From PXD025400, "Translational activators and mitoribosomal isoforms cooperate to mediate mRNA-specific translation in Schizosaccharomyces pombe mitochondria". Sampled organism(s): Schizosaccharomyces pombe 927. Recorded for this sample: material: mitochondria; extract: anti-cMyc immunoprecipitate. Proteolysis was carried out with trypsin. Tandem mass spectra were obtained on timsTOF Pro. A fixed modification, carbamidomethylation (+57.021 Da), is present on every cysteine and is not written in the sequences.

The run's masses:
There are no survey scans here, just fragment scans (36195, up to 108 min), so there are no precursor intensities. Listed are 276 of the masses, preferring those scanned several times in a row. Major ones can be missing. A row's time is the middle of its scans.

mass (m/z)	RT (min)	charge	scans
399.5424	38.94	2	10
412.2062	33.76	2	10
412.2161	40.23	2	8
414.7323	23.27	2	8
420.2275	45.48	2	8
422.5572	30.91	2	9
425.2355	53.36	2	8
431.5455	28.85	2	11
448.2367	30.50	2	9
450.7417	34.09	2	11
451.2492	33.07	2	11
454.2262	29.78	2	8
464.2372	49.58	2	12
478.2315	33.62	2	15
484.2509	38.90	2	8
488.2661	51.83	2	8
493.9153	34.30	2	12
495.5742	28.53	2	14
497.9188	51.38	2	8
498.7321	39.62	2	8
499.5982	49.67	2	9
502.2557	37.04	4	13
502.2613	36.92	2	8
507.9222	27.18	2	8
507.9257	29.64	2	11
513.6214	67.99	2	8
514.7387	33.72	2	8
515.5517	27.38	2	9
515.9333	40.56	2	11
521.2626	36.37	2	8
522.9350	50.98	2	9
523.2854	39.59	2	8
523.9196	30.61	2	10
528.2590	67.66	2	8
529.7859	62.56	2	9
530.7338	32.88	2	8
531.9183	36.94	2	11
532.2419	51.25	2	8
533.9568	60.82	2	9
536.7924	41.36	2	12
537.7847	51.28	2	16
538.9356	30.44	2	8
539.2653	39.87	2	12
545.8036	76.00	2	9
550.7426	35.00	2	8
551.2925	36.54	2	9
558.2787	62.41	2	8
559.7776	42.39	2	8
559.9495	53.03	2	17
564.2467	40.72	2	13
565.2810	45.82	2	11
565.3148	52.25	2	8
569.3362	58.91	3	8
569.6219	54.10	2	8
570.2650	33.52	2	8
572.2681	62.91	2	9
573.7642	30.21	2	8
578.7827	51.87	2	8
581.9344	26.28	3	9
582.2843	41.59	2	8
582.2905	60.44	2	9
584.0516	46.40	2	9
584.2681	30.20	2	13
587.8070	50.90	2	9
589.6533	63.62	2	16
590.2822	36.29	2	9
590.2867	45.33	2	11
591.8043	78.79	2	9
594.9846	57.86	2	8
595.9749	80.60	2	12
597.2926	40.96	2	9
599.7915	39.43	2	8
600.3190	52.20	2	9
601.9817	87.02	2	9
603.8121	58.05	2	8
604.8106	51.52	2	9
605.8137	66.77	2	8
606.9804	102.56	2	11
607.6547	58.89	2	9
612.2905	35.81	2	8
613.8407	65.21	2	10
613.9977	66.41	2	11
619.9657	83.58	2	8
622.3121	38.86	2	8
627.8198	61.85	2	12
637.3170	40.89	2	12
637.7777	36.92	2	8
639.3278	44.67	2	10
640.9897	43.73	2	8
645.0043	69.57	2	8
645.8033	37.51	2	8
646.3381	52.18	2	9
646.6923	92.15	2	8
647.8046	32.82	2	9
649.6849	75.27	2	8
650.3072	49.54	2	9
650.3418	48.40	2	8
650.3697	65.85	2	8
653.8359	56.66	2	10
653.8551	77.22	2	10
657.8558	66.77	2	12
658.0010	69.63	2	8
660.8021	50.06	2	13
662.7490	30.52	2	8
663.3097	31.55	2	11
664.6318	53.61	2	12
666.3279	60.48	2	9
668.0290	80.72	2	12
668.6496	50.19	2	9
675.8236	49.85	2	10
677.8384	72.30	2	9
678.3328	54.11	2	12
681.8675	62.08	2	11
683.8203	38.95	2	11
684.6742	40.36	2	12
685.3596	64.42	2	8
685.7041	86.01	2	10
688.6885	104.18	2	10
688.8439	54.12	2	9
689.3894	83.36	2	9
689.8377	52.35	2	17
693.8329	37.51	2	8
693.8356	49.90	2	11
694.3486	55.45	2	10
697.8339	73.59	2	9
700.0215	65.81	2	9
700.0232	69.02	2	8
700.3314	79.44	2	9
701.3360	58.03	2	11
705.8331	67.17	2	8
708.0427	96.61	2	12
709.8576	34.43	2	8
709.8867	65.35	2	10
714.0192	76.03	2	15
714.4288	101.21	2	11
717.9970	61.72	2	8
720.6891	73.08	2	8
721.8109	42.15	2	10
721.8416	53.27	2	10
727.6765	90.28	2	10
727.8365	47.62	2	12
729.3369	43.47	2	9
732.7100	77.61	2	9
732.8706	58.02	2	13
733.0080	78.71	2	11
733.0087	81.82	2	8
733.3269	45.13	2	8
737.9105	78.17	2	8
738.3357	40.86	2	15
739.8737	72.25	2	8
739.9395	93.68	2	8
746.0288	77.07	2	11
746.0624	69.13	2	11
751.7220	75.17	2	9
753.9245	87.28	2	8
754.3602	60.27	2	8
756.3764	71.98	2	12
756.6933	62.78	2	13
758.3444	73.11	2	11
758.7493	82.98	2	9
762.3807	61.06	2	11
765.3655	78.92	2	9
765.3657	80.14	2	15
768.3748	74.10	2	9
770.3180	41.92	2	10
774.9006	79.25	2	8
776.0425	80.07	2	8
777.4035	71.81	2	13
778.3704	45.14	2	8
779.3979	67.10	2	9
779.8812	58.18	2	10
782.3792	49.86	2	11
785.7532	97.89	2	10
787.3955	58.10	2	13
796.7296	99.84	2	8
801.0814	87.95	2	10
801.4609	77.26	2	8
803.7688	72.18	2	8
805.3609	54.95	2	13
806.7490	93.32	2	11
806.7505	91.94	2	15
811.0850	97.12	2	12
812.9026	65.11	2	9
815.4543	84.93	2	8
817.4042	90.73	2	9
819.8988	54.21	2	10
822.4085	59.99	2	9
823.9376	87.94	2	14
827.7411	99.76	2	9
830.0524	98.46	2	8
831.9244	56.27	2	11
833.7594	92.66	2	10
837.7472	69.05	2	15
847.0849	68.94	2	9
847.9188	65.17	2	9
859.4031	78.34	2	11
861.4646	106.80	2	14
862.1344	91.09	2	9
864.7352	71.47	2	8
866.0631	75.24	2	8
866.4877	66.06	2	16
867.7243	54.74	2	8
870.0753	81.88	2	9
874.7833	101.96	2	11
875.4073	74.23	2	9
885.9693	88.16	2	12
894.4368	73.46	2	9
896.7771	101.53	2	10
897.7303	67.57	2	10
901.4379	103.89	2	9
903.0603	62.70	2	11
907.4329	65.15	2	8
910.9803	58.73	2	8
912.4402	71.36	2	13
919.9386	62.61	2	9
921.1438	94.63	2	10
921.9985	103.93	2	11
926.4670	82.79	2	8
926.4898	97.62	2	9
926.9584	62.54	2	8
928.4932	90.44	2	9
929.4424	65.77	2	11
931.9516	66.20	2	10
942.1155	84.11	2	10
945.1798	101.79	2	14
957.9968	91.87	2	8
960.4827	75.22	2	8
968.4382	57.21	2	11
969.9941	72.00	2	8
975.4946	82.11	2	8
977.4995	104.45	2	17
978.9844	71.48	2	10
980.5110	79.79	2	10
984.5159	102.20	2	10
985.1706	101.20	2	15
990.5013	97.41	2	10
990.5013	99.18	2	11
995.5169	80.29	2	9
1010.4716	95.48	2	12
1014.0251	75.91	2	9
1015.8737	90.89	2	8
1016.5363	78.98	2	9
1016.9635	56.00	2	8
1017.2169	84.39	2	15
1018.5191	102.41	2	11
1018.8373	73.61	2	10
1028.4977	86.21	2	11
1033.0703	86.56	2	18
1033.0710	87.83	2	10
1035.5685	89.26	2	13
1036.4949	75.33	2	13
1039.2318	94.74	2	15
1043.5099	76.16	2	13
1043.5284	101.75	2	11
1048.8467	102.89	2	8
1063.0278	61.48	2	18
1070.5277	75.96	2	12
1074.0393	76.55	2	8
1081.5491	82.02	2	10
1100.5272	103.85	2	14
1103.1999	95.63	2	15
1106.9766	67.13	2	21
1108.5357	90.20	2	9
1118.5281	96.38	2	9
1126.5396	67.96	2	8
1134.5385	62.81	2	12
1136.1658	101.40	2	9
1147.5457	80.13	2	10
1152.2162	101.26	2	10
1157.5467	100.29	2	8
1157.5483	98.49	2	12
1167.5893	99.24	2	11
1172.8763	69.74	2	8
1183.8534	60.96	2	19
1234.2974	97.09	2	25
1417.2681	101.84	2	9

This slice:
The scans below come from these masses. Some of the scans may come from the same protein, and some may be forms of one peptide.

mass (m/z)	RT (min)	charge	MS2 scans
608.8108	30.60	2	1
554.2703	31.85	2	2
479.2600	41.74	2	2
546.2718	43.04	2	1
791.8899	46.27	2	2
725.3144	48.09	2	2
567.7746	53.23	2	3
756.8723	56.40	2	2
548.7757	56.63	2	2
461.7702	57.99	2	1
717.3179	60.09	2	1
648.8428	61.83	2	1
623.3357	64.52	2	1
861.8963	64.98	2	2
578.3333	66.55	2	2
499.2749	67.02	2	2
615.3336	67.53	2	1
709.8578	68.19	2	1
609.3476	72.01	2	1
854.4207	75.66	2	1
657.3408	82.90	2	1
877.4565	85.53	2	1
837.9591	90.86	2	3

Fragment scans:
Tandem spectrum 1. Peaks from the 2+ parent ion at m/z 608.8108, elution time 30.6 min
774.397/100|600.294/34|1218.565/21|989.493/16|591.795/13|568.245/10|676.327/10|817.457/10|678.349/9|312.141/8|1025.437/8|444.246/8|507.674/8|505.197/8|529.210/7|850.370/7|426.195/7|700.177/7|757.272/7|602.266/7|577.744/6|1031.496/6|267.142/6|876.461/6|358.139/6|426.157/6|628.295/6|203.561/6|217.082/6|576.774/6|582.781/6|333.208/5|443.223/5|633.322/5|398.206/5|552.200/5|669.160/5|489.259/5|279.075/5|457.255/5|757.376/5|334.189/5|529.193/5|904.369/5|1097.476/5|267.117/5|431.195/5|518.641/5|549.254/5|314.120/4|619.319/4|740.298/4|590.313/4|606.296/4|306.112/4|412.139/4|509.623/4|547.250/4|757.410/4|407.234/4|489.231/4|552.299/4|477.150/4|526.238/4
Fragment ions: 333.208 y3+ | 590.313 y5+ | 774.397 y7+ | 989.493 y9+ | 443.223 b4+ | 444.246 y4-NH3+ | 757.376 y7-NH3+ | 426.195 b4-NH3+ | 600.294 parent-NH3++ | 628.295 PSEQSV internal
Likeliest peptide: LNNTPSEQSVK
Confidence in the match: good
Not ruled out: -

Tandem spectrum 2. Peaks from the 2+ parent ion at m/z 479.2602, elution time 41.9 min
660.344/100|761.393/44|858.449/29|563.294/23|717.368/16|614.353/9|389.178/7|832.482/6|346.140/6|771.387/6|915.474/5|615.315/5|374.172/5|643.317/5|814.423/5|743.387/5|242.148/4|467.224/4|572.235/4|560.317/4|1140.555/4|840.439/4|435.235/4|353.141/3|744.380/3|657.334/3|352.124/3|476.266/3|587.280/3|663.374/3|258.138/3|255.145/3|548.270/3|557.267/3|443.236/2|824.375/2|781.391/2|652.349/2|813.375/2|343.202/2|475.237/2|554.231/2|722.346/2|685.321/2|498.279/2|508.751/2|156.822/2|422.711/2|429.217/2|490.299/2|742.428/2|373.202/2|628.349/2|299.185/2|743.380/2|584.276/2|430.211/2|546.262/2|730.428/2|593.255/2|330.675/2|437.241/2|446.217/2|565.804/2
Fragment ions: 435.235 y3+ | 563.294 y4+ | 660.344 y5+ | 330.675 y5++ | 761.393 y6+ | 858.449 y7+ | 255.145 y2-NH3+ | 546.262 y4-NH3+ | 643.317 y5-NH3+ | 743.380 y6-H2O+ | 840.439 y7-H2O+ | 587.280 PTPQY internal
Likeliest peptide: VPTPQYPR
Confidence in the match: firm
Not ruled out: -

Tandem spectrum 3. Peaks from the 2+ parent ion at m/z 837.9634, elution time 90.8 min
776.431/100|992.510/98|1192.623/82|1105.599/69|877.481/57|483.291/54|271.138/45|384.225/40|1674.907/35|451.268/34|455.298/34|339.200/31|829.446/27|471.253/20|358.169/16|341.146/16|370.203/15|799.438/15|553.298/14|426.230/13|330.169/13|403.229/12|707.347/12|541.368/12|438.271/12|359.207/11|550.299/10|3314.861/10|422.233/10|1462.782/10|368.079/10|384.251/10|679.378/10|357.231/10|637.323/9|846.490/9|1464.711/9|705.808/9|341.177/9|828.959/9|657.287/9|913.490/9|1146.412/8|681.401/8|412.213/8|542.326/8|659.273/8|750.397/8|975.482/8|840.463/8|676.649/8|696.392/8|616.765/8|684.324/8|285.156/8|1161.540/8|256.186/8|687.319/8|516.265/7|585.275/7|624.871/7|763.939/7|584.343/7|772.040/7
Fragment ions: 451.268 y3+ | 679.378 y5+ | 776.431 y6+ | 877.481 y7+ | 992.510 y8+ | 1105.599 y9+ | 553.298 y9++ | 1192.623 y10+ | 384.225 b4+ | 483.291 b5+ | 975.482 y8-NH3+ | 455.298 a5+ | 828.959 parent-H2O++ | 829.446 parent-NH3++ | 1674.907 parent+ | 271.138 VGN internal | 330.169 LDT internal
Likeliest peptide: IVGNVSLDTPLDYLR
Confidence in the match: firm
Not ruled out: -

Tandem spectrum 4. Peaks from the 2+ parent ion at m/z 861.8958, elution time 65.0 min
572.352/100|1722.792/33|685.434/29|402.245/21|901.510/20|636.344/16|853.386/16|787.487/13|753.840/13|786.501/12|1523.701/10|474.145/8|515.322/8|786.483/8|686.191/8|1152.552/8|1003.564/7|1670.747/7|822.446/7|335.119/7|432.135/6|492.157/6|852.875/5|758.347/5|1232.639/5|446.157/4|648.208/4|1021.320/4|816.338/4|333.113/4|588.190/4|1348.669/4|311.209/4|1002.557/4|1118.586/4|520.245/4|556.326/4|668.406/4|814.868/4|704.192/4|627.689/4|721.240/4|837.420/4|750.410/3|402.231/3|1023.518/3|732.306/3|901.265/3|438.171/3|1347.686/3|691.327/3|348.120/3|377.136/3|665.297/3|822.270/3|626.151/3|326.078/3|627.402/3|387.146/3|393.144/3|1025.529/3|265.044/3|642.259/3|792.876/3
Fragment ions: 402.245 y3+ | 572.352 y5+ | 685.434 y6+ | 786.483 y7+ | 901.510 y8+ | 1002.557 y9+ | 492.157 b5+ | 822.270 b8+ | 668.406 y6-NH3+ | 474.145 b5-H2O+ | 588.190 b6-H2O+ | 1021.320 b10-NH3+ | 853.386 parent-NH3++ | 432.135 SDDN internal
Likeliest peptide: SSSDDNDTDTLGINLR
Confidence in the match: firm
Not ruled out: -

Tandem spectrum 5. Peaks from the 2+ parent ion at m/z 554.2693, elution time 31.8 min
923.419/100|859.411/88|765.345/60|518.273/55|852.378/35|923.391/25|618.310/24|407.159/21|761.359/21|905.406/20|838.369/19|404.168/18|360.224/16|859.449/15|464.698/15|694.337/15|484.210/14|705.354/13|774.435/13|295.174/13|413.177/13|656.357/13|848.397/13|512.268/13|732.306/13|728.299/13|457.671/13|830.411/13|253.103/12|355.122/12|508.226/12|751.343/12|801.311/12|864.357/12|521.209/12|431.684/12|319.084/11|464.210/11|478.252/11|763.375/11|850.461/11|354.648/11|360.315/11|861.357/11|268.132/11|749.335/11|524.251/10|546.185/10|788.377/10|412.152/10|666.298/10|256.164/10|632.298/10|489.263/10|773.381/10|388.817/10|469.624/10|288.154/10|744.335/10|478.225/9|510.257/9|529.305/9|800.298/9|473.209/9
Fragment ions: 360.224 y3+ | 489.263 y4+ | 618.310 y5+ | 765.345 y6+ | 852.378 y7+ | 923.419 y8+ | 256.164 b3+ | 788.377 y7-CH4SO+ | 859.411 y8-CH4SO+ | 905.406 y8-H2O+
Likeliest peptide: ALASM[+15.9949]EENVK
Confidence in the match: firm
Not ruled out: -

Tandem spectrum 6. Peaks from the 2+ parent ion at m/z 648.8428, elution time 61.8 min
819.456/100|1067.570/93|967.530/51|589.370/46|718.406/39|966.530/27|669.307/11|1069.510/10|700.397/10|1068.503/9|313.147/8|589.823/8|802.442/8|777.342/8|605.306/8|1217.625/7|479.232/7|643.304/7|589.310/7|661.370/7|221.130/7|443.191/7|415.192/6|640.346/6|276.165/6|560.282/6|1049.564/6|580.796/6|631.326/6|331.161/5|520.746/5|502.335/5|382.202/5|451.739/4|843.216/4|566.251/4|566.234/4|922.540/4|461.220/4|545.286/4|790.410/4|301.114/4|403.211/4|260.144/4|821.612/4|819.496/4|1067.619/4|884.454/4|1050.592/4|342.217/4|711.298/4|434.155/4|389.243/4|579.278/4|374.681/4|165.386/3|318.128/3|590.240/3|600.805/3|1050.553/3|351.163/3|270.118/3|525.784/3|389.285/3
Fragment ions: 276.165 y2+ | 502.335 y4+ | 589.370 y5+ | 718.406 y6+ | 819.456 y7+ | 966.530 y8+ | 1067.570 y9+ | 331.161 b3+ | 579.278 b5+ | 700.397 y6-H2O+ | 802.442 y7-NH3+ | 1049.564 y9-H2O+ | 1050.553 y9-NH3+ | 525.784 y9-NH3++ | 589.310 y10-H2O++ | 313.147 b3-H2O+ | 777.342 b7-H2O+ | 318.128 TES internal
Likeliest peptide: TQTFTESLITR
Confidence in the match: firm
Not ruled out: -

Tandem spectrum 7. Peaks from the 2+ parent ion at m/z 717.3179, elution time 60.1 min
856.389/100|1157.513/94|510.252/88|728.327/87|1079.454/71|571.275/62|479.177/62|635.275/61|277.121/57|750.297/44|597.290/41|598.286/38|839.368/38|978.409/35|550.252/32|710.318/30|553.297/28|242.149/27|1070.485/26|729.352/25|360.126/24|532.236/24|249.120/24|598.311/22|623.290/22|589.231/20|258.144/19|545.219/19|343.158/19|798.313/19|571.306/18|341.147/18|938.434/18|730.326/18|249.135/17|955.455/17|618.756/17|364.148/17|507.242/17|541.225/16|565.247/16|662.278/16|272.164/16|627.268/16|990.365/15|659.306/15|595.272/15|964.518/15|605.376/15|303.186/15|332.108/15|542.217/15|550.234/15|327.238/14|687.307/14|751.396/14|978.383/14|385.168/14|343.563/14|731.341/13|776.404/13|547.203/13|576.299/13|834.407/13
Fragment ions: 510.252 y4+ | 597.290 y5+ | 728.327 y6+ | 856.389 y7+ | 955.455 y8+ | 1070.485 y9+ | 1157.513 y10+ | 277.121 b2+ | 364.148 b3+ | 479.177 b4+ | 258.144 y2-H2O+ | 710.318 y6-H2O+ | 839.368 y7-NH3+ | 938.434 y8-NH3+ | 635.275 y11-NH3++ | 249.120 a2+ | 332.108 ESD internal
Likeliest peptide: FESDVQMSSFEK
Confidence in the match: firm
Not ruled out: -
Probable second peptide in the scan: AVAITDIDPDM[+15.9949]EK, 2+, precursor 717.34. Ions: 242.149 b3+ | 571.306 b6+ | 750.297 y6+ | 978.409 y8+ | 1079.454 y9+

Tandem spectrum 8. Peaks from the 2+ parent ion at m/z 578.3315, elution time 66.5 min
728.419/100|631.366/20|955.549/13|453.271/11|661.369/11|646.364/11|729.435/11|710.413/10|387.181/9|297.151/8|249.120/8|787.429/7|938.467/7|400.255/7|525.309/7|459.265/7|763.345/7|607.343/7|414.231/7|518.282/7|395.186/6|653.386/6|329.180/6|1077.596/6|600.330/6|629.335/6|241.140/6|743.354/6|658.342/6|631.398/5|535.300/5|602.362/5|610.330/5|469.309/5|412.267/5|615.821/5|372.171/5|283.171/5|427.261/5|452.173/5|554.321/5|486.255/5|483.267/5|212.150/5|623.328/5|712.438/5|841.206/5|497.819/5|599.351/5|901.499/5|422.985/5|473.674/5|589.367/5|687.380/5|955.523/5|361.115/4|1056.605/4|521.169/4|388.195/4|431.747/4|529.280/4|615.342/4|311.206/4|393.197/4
Fragment ions: 518.282 y4+ | 631.366 y5+ | 728.419 y6+ | 955.549 y8+ | 1056.605 y9+ | 525.309 b5+ | 387.181 y3-H2O+ | 710.413 y6-H2O+ | 297.151 b3-H2O+ | 329.180 TNI internal | 453.271 PLLE internal
Likeliest peptide: VTNIPLLEEK
Confidence in the match: firm
Not ruled out: -

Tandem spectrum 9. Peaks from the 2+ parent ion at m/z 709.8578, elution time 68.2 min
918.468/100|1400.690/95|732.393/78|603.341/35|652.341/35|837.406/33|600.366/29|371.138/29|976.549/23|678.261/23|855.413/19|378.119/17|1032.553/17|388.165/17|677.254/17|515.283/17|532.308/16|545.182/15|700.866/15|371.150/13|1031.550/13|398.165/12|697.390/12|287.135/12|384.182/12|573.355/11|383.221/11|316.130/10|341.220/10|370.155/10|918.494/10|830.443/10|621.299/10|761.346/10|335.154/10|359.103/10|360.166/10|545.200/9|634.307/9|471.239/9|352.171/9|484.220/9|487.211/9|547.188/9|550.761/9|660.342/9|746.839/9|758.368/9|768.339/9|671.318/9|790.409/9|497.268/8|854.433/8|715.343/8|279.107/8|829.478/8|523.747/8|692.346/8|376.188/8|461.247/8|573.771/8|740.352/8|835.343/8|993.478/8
Fragment ions: 532.308 y5+ | 603.341 y6+ | 732.393 y7+ | 918.468 y8+ | 1031.550 y9+ | 388.165 b3+ | 515.283 y5-NH3+ | 370.155 b3-H2O+ | 371.138 b3-NH3+ | 484.220 b4-NH3+ | 360.166 a3+ | 287.135 ASQ internal
Likeliest peptide: QMQLWEASQIGK
Confidence in the match: good
Not ruled out: -

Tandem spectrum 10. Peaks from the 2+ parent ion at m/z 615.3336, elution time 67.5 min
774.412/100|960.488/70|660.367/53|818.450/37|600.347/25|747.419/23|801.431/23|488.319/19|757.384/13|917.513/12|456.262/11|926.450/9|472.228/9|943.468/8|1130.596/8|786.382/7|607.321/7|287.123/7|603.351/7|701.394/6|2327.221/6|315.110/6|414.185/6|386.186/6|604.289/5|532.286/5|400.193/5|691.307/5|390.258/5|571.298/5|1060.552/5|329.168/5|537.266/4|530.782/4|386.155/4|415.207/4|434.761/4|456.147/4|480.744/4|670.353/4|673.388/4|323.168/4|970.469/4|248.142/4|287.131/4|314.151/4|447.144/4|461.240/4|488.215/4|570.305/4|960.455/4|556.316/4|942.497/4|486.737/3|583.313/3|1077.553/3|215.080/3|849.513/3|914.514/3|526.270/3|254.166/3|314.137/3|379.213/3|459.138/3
Fragment ions: 488.319 y4+ | 603.351 y5+ | 660.367 y6+ | 774.412 y7+ | 960.488 y8+ | 480.744 y8++ | 1130.596 y10+ | 456.262 b4+ | 570.305 b5+ | 757.384 y7-NH3+ | 943.468 y8-NH3+ | 472.228 y8-NH3++
Likeliest peptide: VAVWNGDVTLR
Confidence in the match: firm
Not ruled out: -
Probable second peptide in the scan: GPCVAFPNLTR, 2+, precursor 616.32. Ions: 315.110 b3+ | 600.347 y5+ | 747.419 y6+ | 818.450 y7+ | 1077.553 y9+

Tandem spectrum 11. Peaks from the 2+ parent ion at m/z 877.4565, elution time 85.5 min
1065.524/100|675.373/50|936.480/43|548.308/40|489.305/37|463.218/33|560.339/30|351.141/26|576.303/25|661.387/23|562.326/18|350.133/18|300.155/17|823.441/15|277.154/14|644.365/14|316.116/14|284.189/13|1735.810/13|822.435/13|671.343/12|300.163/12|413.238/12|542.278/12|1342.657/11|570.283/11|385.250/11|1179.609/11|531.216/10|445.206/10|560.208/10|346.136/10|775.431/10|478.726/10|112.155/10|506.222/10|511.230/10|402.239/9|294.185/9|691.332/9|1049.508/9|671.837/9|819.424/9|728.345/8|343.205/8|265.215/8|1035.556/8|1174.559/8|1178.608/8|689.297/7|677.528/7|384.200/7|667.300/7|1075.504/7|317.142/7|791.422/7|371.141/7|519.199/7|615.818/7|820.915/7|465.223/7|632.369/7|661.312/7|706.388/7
Fragment ions: 489.305 y4+ | 560.339 y5+ | 675.373 y6+ | 822.435 y7+ | 936.480 y8+ | 1065.524 y9+ | 1178.608 y10+ | 671.343 y11++ | 820.915 y14++ | 413.238 b4+ | 576.303 b5+ | 548.308 a5+ | 300.155 LGE internal | 350.133 GEY internal | 463.218 LGEY internal | 1179.609 y10+ M+1
Likeliest peptide: LLGEYIENFDATQLK
Confidence in the match: firm
Not ruled out: -

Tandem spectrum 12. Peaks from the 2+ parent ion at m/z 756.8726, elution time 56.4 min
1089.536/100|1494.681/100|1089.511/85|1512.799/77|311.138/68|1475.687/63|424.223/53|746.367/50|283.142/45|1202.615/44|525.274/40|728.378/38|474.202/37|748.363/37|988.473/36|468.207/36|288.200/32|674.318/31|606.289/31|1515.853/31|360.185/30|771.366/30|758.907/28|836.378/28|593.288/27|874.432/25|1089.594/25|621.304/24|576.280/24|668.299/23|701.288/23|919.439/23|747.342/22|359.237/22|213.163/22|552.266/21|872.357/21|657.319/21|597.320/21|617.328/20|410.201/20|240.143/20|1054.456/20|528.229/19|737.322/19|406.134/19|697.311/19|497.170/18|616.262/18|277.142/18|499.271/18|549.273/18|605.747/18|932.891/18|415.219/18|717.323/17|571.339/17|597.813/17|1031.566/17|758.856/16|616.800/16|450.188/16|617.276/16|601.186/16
Fragment ions: 617.328 y5+ | 746.367 y6+ | 874.432 y7+ | 988.473 y8+ | 1089.511 y9+ | 1202.615 y10+ | 311.138 b2+ | 424.223 b3+ | 525.274 b4+ | 593.288 y10-NH3++ | 674.318 y11-H2O++ | 621.304 b5-H2O+ | 283.142 a2+ | 748.363 parent-NH3++
Likeliest peptide: FYLTNQENNIEK
Confidence in the match: firm
Not ruled out: -

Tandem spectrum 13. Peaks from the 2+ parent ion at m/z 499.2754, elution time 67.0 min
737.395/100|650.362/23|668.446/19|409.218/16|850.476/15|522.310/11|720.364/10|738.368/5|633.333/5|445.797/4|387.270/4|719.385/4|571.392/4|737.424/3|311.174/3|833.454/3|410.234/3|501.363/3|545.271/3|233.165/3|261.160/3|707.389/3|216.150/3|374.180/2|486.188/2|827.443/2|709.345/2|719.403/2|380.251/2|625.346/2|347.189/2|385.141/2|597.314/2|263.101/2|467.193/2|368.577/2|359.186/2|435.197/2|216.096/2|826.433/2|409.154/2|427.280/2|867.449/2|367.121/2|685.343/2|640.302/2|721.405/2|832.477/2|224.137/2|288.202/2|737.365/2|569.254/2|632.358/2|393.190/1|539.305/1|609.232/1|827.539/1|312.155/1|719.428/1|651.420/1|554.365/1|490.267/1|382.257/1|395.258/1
Fragment ions: 409.218 y3+ | 522.310 y4+ | 650.362 y5+ | 737.395 y6+ | 850.476 y7+ | 261.160 b2+ | 632.358 y5-H2O+ | 633.333 y5-NH3+ | 719.385 y6-H2O+ | 720.364 y6-NH3+ | 832.477 y7-H2O+ | 833.454 y7-NH3+ | 233.165 a2+ | 490.267 parent-H2O++ | 216.096 SQ internal
Likeliest peptide: FLSQISFR
Confidence in the match: firm
Not ruled out: -

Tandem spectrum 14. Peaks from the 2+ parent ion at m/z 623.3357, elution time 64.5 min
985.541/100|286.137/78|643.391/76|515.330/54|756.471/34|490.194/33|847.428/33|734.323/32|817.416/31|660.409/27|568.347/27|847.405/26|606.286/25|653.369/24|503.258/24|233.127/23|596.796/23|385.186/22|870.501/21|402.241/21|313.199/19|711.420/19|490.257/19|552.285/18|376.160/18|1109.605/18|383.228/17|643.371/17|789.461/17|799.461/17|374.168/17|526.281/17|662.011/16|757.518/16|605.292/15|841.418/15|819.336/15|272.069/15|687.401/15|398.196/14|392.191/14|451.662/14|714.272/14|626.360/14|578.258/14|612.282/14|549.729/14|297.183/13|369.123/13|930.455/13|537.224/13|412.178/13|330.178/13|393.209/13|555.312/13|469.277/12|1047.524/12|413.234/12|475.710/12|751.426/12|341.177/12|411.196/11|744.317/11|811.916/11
Fragment ions: 402.241 y3+ | 515.330 y4+ | 643.391 y5+ | 756.471 y6+ | 870.501 y7+ | 985.541 y8+ | 376.160 b3+ | 490.194 b4+ | 626.360 y5-NH3+ | 233.127 a2+ | 469.277 NIQI internal
Likeliest peptide: M[+15.9949]IDNIQINIR
Confidence in the match: firm
Not ruled out: -

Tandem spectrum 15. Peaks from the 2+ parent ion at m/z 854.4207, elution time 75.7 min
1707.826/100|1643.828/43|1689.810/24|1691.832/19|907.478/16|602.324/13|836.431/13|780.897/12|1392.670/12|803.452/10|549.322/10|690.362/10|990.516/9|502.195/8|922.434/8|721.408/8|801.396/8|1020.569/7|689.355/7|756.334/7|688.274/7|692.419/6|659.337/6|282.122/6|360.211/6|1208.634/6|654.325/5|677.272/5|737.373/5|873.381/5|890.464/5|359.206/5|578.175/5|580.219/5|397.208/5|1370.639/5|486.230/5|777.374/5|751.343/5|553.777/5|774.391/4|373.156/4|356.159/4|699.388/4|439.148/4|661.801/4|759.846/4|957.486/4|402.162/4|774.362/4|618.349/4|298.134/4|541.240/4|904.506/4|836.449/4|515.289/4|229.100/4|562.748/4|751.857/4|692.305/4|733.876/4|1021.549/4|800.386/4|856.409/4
Fragment ions: 549.322 y5+ | 721.408 y7+ | 836.431 y8+ | 907.478 y9+ | 1020.569 y10+ | 780.897 y14++ | 373.156 b3+ | 502.195 b4+ | 688.274 b5+ | 659.337 y12-H2O++ | 1707.826 parent+
Likeliest peptide: M[+15.9949]PQEWLADATTLTSK
Confidence in the match: firm
Not ruled out: -

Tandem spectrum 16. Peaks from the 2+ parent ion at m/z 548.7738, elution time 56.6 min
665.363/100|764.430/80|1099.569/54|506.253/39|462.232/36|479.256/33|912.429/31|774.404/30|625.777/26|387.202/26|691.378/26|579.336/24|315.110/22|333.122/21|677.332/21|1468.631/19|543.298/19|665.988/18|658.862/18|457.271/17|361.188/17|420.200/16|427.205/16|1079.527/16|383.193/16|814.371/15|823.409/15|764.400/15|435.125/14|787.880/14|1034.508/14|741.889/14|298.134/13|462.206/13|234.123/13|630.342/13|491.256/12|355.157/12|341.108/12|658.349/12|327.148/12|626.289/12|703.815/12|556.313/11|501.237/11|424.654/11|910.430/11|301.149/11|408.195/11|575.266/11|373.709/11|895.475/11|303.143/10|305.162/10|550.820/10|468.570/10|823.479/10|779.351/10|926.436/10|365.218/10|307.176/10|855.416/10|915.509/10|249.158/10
Fragment ions: 365.218 y3+ | 479.256 y4+ | 665.363 y6+ | 764.430 y7+ | 895.475 y8+ | 333.122 b3+ | 462.232 y4-NH3+ | 373.709 y7-H2O++ | 315.110 b3-H2O+ | 301.149 SVN internal | 361.188 VNF internal
Likeliest peptide: NSMVSVNFAK
Confidence in the match: firm
Not ruled out: -

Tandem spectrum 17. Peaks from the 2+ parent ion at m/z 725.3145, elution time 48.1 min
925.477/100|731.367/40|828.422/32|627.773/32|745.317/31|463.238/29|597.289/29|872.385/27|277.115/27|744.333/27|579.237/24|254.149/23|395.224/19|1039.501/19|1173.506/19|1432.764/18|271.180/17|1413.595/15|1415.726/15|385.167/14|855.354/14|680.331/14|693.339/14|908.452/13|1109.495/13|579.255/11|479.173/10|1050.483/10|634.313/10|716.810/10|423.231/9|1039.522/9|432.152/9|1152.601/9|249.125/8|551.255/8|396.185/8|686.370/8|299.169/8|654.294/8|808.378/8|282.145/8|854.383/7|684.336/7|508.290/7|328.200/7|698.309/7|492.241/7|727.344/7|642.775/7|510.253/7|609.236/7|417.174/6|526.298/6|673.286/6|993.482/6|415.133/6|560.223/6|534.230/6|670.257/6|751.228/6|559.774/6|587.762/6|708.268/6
Compared with scan 7, this peptide measures about 15.99 Da heavier. Recurring here: that scan's b2+, b4+, y4+ and y5+. Moved by the same mass: that scan's y6+ to 744.333, y7+ to 872.385, y10+ to 1173.506.
Fragment ions: 423.231 y3+ | 510.253 y4+ | 597.289 y5+ | 744.333 y6+ | 872.385 y7+ | 1173.506 y10+ | 277.115 b2+ | 479.173 b4+ | 492.241 y4-H2O+ | 808.378 y7-CH4SO+ | 854.383 y7-H2O+ | 855.354 y7-NH3+ | 642.775 y11-H2O++ | 249.125 a2+ | 716.810 parent-NH3++
Likeliest peptide: FESDVQM[+15.9949]SSFEK
Confidence in the match: firm
Not ruled out: -

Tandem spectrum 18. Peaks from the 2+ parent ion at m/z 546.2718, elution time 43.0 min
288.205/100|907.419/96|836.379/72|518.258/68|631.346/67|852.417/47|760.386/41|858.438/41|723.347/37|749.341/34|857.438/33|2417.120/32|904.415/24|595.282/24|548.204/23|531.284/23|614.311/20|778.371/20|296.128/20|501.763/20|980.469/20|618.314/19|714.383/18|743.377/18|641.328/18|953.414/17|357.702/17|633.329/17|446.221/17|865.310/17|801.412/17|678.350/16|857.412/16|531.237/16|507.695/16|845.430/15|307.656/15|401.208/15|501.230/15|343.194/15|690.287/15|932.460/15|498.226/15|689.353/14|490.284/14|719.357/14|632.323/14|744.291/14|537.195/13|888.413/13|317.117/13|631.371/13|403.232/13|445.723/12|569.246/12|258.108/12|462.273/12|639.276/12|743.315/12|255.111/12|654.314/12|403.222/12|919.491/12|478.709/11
Against scan 5, the neutral mass is about 16.00 Da lighter. Recurring here: scan 5's y5+. Moved by the same mass: scan 5's y6+ to 749.341, y7+ to 836.379, y8+ to 907.419.
Fragment ions: 618.314 y5+ | 749.341 y6+ | 836.379 y7+ | 907.419 y8+ | 343.194 b4+
Likeliest peptide: ALASMEENVK
Confidence in the match: good
Not ruled out: -

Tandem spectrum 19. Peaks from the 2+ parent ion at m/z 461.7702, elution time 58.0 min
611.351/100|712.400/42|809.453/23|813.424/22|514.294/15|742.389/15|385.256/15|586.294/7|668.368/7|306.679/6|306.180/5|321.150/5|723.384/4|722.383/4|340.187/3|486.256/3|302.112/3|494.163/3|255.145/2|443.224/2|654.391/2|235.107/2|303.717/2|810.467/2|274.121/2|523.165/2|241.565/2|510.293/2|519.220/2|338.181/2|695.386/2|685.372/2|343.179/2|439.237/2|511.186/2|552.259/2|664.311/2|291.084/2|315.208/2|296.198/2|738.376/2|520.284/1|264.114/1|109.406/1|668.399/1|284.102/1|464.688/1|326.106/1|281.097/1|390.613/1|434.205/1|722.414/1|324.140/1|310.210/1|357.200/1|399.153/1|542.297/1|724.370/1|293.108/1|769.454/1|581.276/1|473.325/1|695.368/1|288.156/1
Fragment ions: 385.256 y3+ | 514.294 y4+ | 611.351 y5+ | 306.180 y5++ | 712.400 y6+ | 809.453 y7+ | 255.145 y2-NH3+ | 695.368 y6-NH3+ | 340.187 PEI internal
Likeliest peptide: LPTPEIPR
Confidence in the match: firm
Not ruled out: -

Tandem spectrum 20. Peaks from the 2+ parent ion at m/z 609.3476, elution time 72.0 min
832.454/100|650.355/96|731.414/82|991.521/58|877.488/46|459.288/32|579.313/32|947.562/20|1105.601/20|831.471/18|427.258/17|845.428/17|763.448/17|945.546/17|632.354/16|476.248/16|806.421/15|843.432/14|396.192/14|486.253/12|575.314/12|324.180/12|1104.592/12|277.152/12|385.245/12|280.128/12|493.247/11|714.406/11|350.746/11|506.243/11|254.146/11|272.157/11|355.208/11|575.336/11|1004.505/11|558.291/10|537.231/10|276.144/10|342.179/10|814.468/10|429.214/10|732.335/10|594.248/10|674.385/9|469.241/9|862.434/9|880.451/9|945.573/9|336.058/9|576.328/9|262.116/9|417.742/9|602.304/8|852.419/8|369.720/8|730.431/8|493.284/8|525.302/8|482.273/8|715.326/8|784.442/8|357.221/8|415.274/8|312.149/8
Fragment ions: 579.313 y5+ | 650.355 y6+ | 763.448 y7+ | 877.488 y8+ | 991.521 y9+ | 1104.592 y10+ | 632.354 y6-H2O+ | 342.179 LNN internal
Likeliest peptide: ILNNLASTMLK
Confidence in the match: good
Not ruled out: -
Probable second peptide in the scan: ASLLTGVDTLAR, 2+, precursor 608.85. Ions: 385.245 b4+ | 575.314 y5+ | 674.385 y6+ | 832.454 y8+

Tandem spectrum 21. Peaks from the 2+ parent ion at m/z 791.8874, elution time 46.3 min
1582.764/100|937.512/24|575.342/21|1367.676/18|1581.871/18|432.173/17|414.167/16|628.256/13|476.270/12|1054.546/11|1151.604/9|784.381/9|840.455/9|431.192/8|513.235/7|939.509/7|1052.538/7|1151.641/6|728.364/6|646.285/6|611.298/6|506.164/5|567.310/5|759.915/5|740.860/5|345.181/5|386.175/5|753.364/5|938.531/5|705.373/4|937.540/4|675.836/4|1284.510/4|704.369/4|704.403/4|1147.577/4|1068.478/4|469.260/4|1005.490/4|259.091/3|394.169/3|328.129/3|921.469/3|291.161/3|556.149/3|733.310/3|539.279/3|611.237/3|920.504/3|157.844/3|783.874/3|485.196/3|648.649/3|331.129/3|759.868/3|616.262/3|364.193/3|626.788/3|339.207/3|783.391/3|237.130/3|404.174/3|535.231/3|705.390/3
Fragment ions: 476.270 y4+ | 575.342 y5+ | 840.455 y7+ | 937.512 y8+ | 469.260 y8++ | 1052.538 y9+ | 1151.604 y10+ | 1367.676 y12+ | 432.173 b4+ | 345.181 y3-H2O+ | 675.836 y12-NH3++ | 414.167 b4-H2O+ | 513.235 b5-H2O+ | 628.256 b6-H2O+ | 1582.764 parent+ | 704.369 PHQVLE internal
Likeliest peptide: SQSEVDPHQVLESK
Confidence in the match: firm
Not ruled out: -

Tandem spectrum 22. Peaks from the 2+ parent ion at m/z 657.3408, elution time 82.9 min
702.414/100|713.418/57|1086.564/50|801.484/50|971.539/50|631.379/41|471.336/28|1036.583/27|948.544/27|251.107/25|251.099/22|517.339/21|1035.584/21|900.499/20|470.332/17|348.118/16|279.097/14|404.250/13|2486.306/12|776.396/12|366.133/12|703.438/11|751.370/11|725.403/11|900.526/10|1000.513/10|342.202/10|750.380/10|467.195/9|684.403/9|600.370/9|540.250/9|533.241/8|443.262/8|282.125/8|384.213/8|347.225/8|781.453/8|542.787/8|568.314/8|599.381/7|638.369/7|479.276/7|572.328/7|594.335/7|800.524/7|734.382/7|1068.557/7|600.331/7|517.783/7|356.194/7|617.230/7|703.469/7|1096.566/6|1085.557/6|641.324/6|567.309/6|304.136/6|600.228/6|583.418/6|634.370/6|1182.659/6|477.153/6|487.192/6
Fragment ions: 347.225 y3+ | 404.250 y4+ | 517.339 y5+ | 631.379 y6+ | 702.414 y7+ | 801.484 y8+ | 948.544 y9+ | 1035.584 y10+ | 279.097 b2+ | 366.133 b3+ | 684.403 y7-H2O+ | 348.118 b3-H2O+ | 251.099 a2+ | 356.194 ANLG internal
Likeliest peptide: DYSFVANLGSLK
Confidence in the match: firm
Not ruled out: -

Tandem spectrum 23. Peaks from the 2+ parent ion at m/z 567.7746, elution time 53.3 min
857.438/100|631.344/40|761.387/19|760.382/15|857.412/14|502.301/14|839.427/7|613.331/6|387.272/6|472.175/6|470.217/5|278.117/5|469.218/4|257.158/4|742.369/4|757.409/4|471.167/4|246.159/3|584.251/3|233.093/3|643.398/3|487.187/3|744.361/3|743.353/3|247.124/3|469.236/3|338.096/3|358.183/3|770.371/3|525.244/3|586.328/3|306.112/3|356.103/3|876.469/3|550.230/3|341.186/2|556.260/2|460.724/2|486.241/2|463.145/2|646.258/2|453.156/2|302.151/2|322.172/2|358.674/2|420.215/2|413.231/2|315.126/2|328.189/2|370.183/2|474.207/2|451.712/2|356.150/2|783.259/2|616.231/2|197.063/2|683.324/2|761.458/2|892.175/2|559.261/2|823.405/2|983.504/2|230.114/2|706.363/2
Fragment ions: 387.272 y3+ | 502.301 y4+ | 631.344 y5+ | 760.382 y6+ | 857.438 y7+ | 486.241 y8++ | 278.117 b2+ | 257.158 y2-NH3+ | 613.331 y5-H2O+ | 742.369 y6-H2O+ | 743.353 y6-NH3+ | 839.427 y7-H2O+ | 420.215 y7-H2O++ | 487.187 b4-NH3+ | 616.231 b5-NH3+ | 559.261 parent-NH3++ | 328.189 DLV internal | 683.324 PEEDLV internal
Likeliest peptide: YNPEEDLVR
Confidence in the match: firm
Not ruled out: -

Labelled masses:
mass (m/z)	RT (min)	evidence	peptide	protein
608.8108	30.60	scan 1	LNNTPSEQSVK	vps1302
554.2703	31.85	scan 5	ALASM[+15.9949]EENVK	vps1302
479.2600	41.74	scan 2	VPTPQYPR	vps1302
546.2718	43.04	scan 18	ALASMEENVK	vps1302
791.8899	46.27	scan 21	SQSEVDPHQVLESK	vps1302
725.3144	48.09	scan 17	FESDVQM[+15.9949]SSFEK	rsm24
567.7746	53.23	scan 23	YNPEEDLVR	rsm24
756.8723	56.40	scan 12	FYLTNQENNIEK	vps1302
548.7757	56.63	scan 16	NSMVSVNFAK	vps1302
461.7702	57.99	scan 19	LPTPEIPR	vps1302
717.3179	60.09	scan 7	FESDVQMSSFEK	rsm24
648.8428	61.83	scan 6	TQTFTESLITR	vps1302
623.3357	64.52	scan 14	M[+15.9949]IDNIQINIR	vps1302
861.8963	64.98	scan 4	SSSDDNDTDTLGINLR	vps1302
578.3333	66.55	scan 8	VTNIPLLEEK	rsm24
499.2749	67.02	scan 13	FLSQISFR	vps1302
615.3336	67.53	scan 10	VAVWNGDVTLR	vps1302
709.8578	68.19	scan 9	QMQLWEASQIGK	vps1302
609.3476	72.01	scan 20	ILNNLASTMLK	vps1302
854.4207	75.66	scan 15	M[+15.9949]PQEWLADATTLTSK	rsm24
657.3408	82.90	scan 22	DYSFVANLGSLK	vps1302
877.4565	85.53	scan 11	LLGEYIENFDATQLK	vps1302
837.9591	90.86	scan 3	IVGNVSLDTPLDYLR	vps1302

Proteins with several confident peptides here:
- Scans 1, 2, 3, 4, 5, 6, 9, 10, 11, 12, 13, 14, 16, 18, 19, 20, 21 and 22: 17 peptides of Intermembrane lipid transfer protein vps1302 (vps1302, O42926). These scans cover residues 13-38, 87-110, 113-124, 133-153, 264-279, 313-327, 510-521, 555-570, 735-742, 763-773, 803-813, 841-850 and 1732-1743 of its 3131 residues.
- Scans 7, 8, 15, 17 and 23: 4 peptides of Small ribosomal subunit protein mS35 (rsm24, Q09705). These scans cover residues 115-126, 137-146, 159-167 and 220-234 of its 258 residues.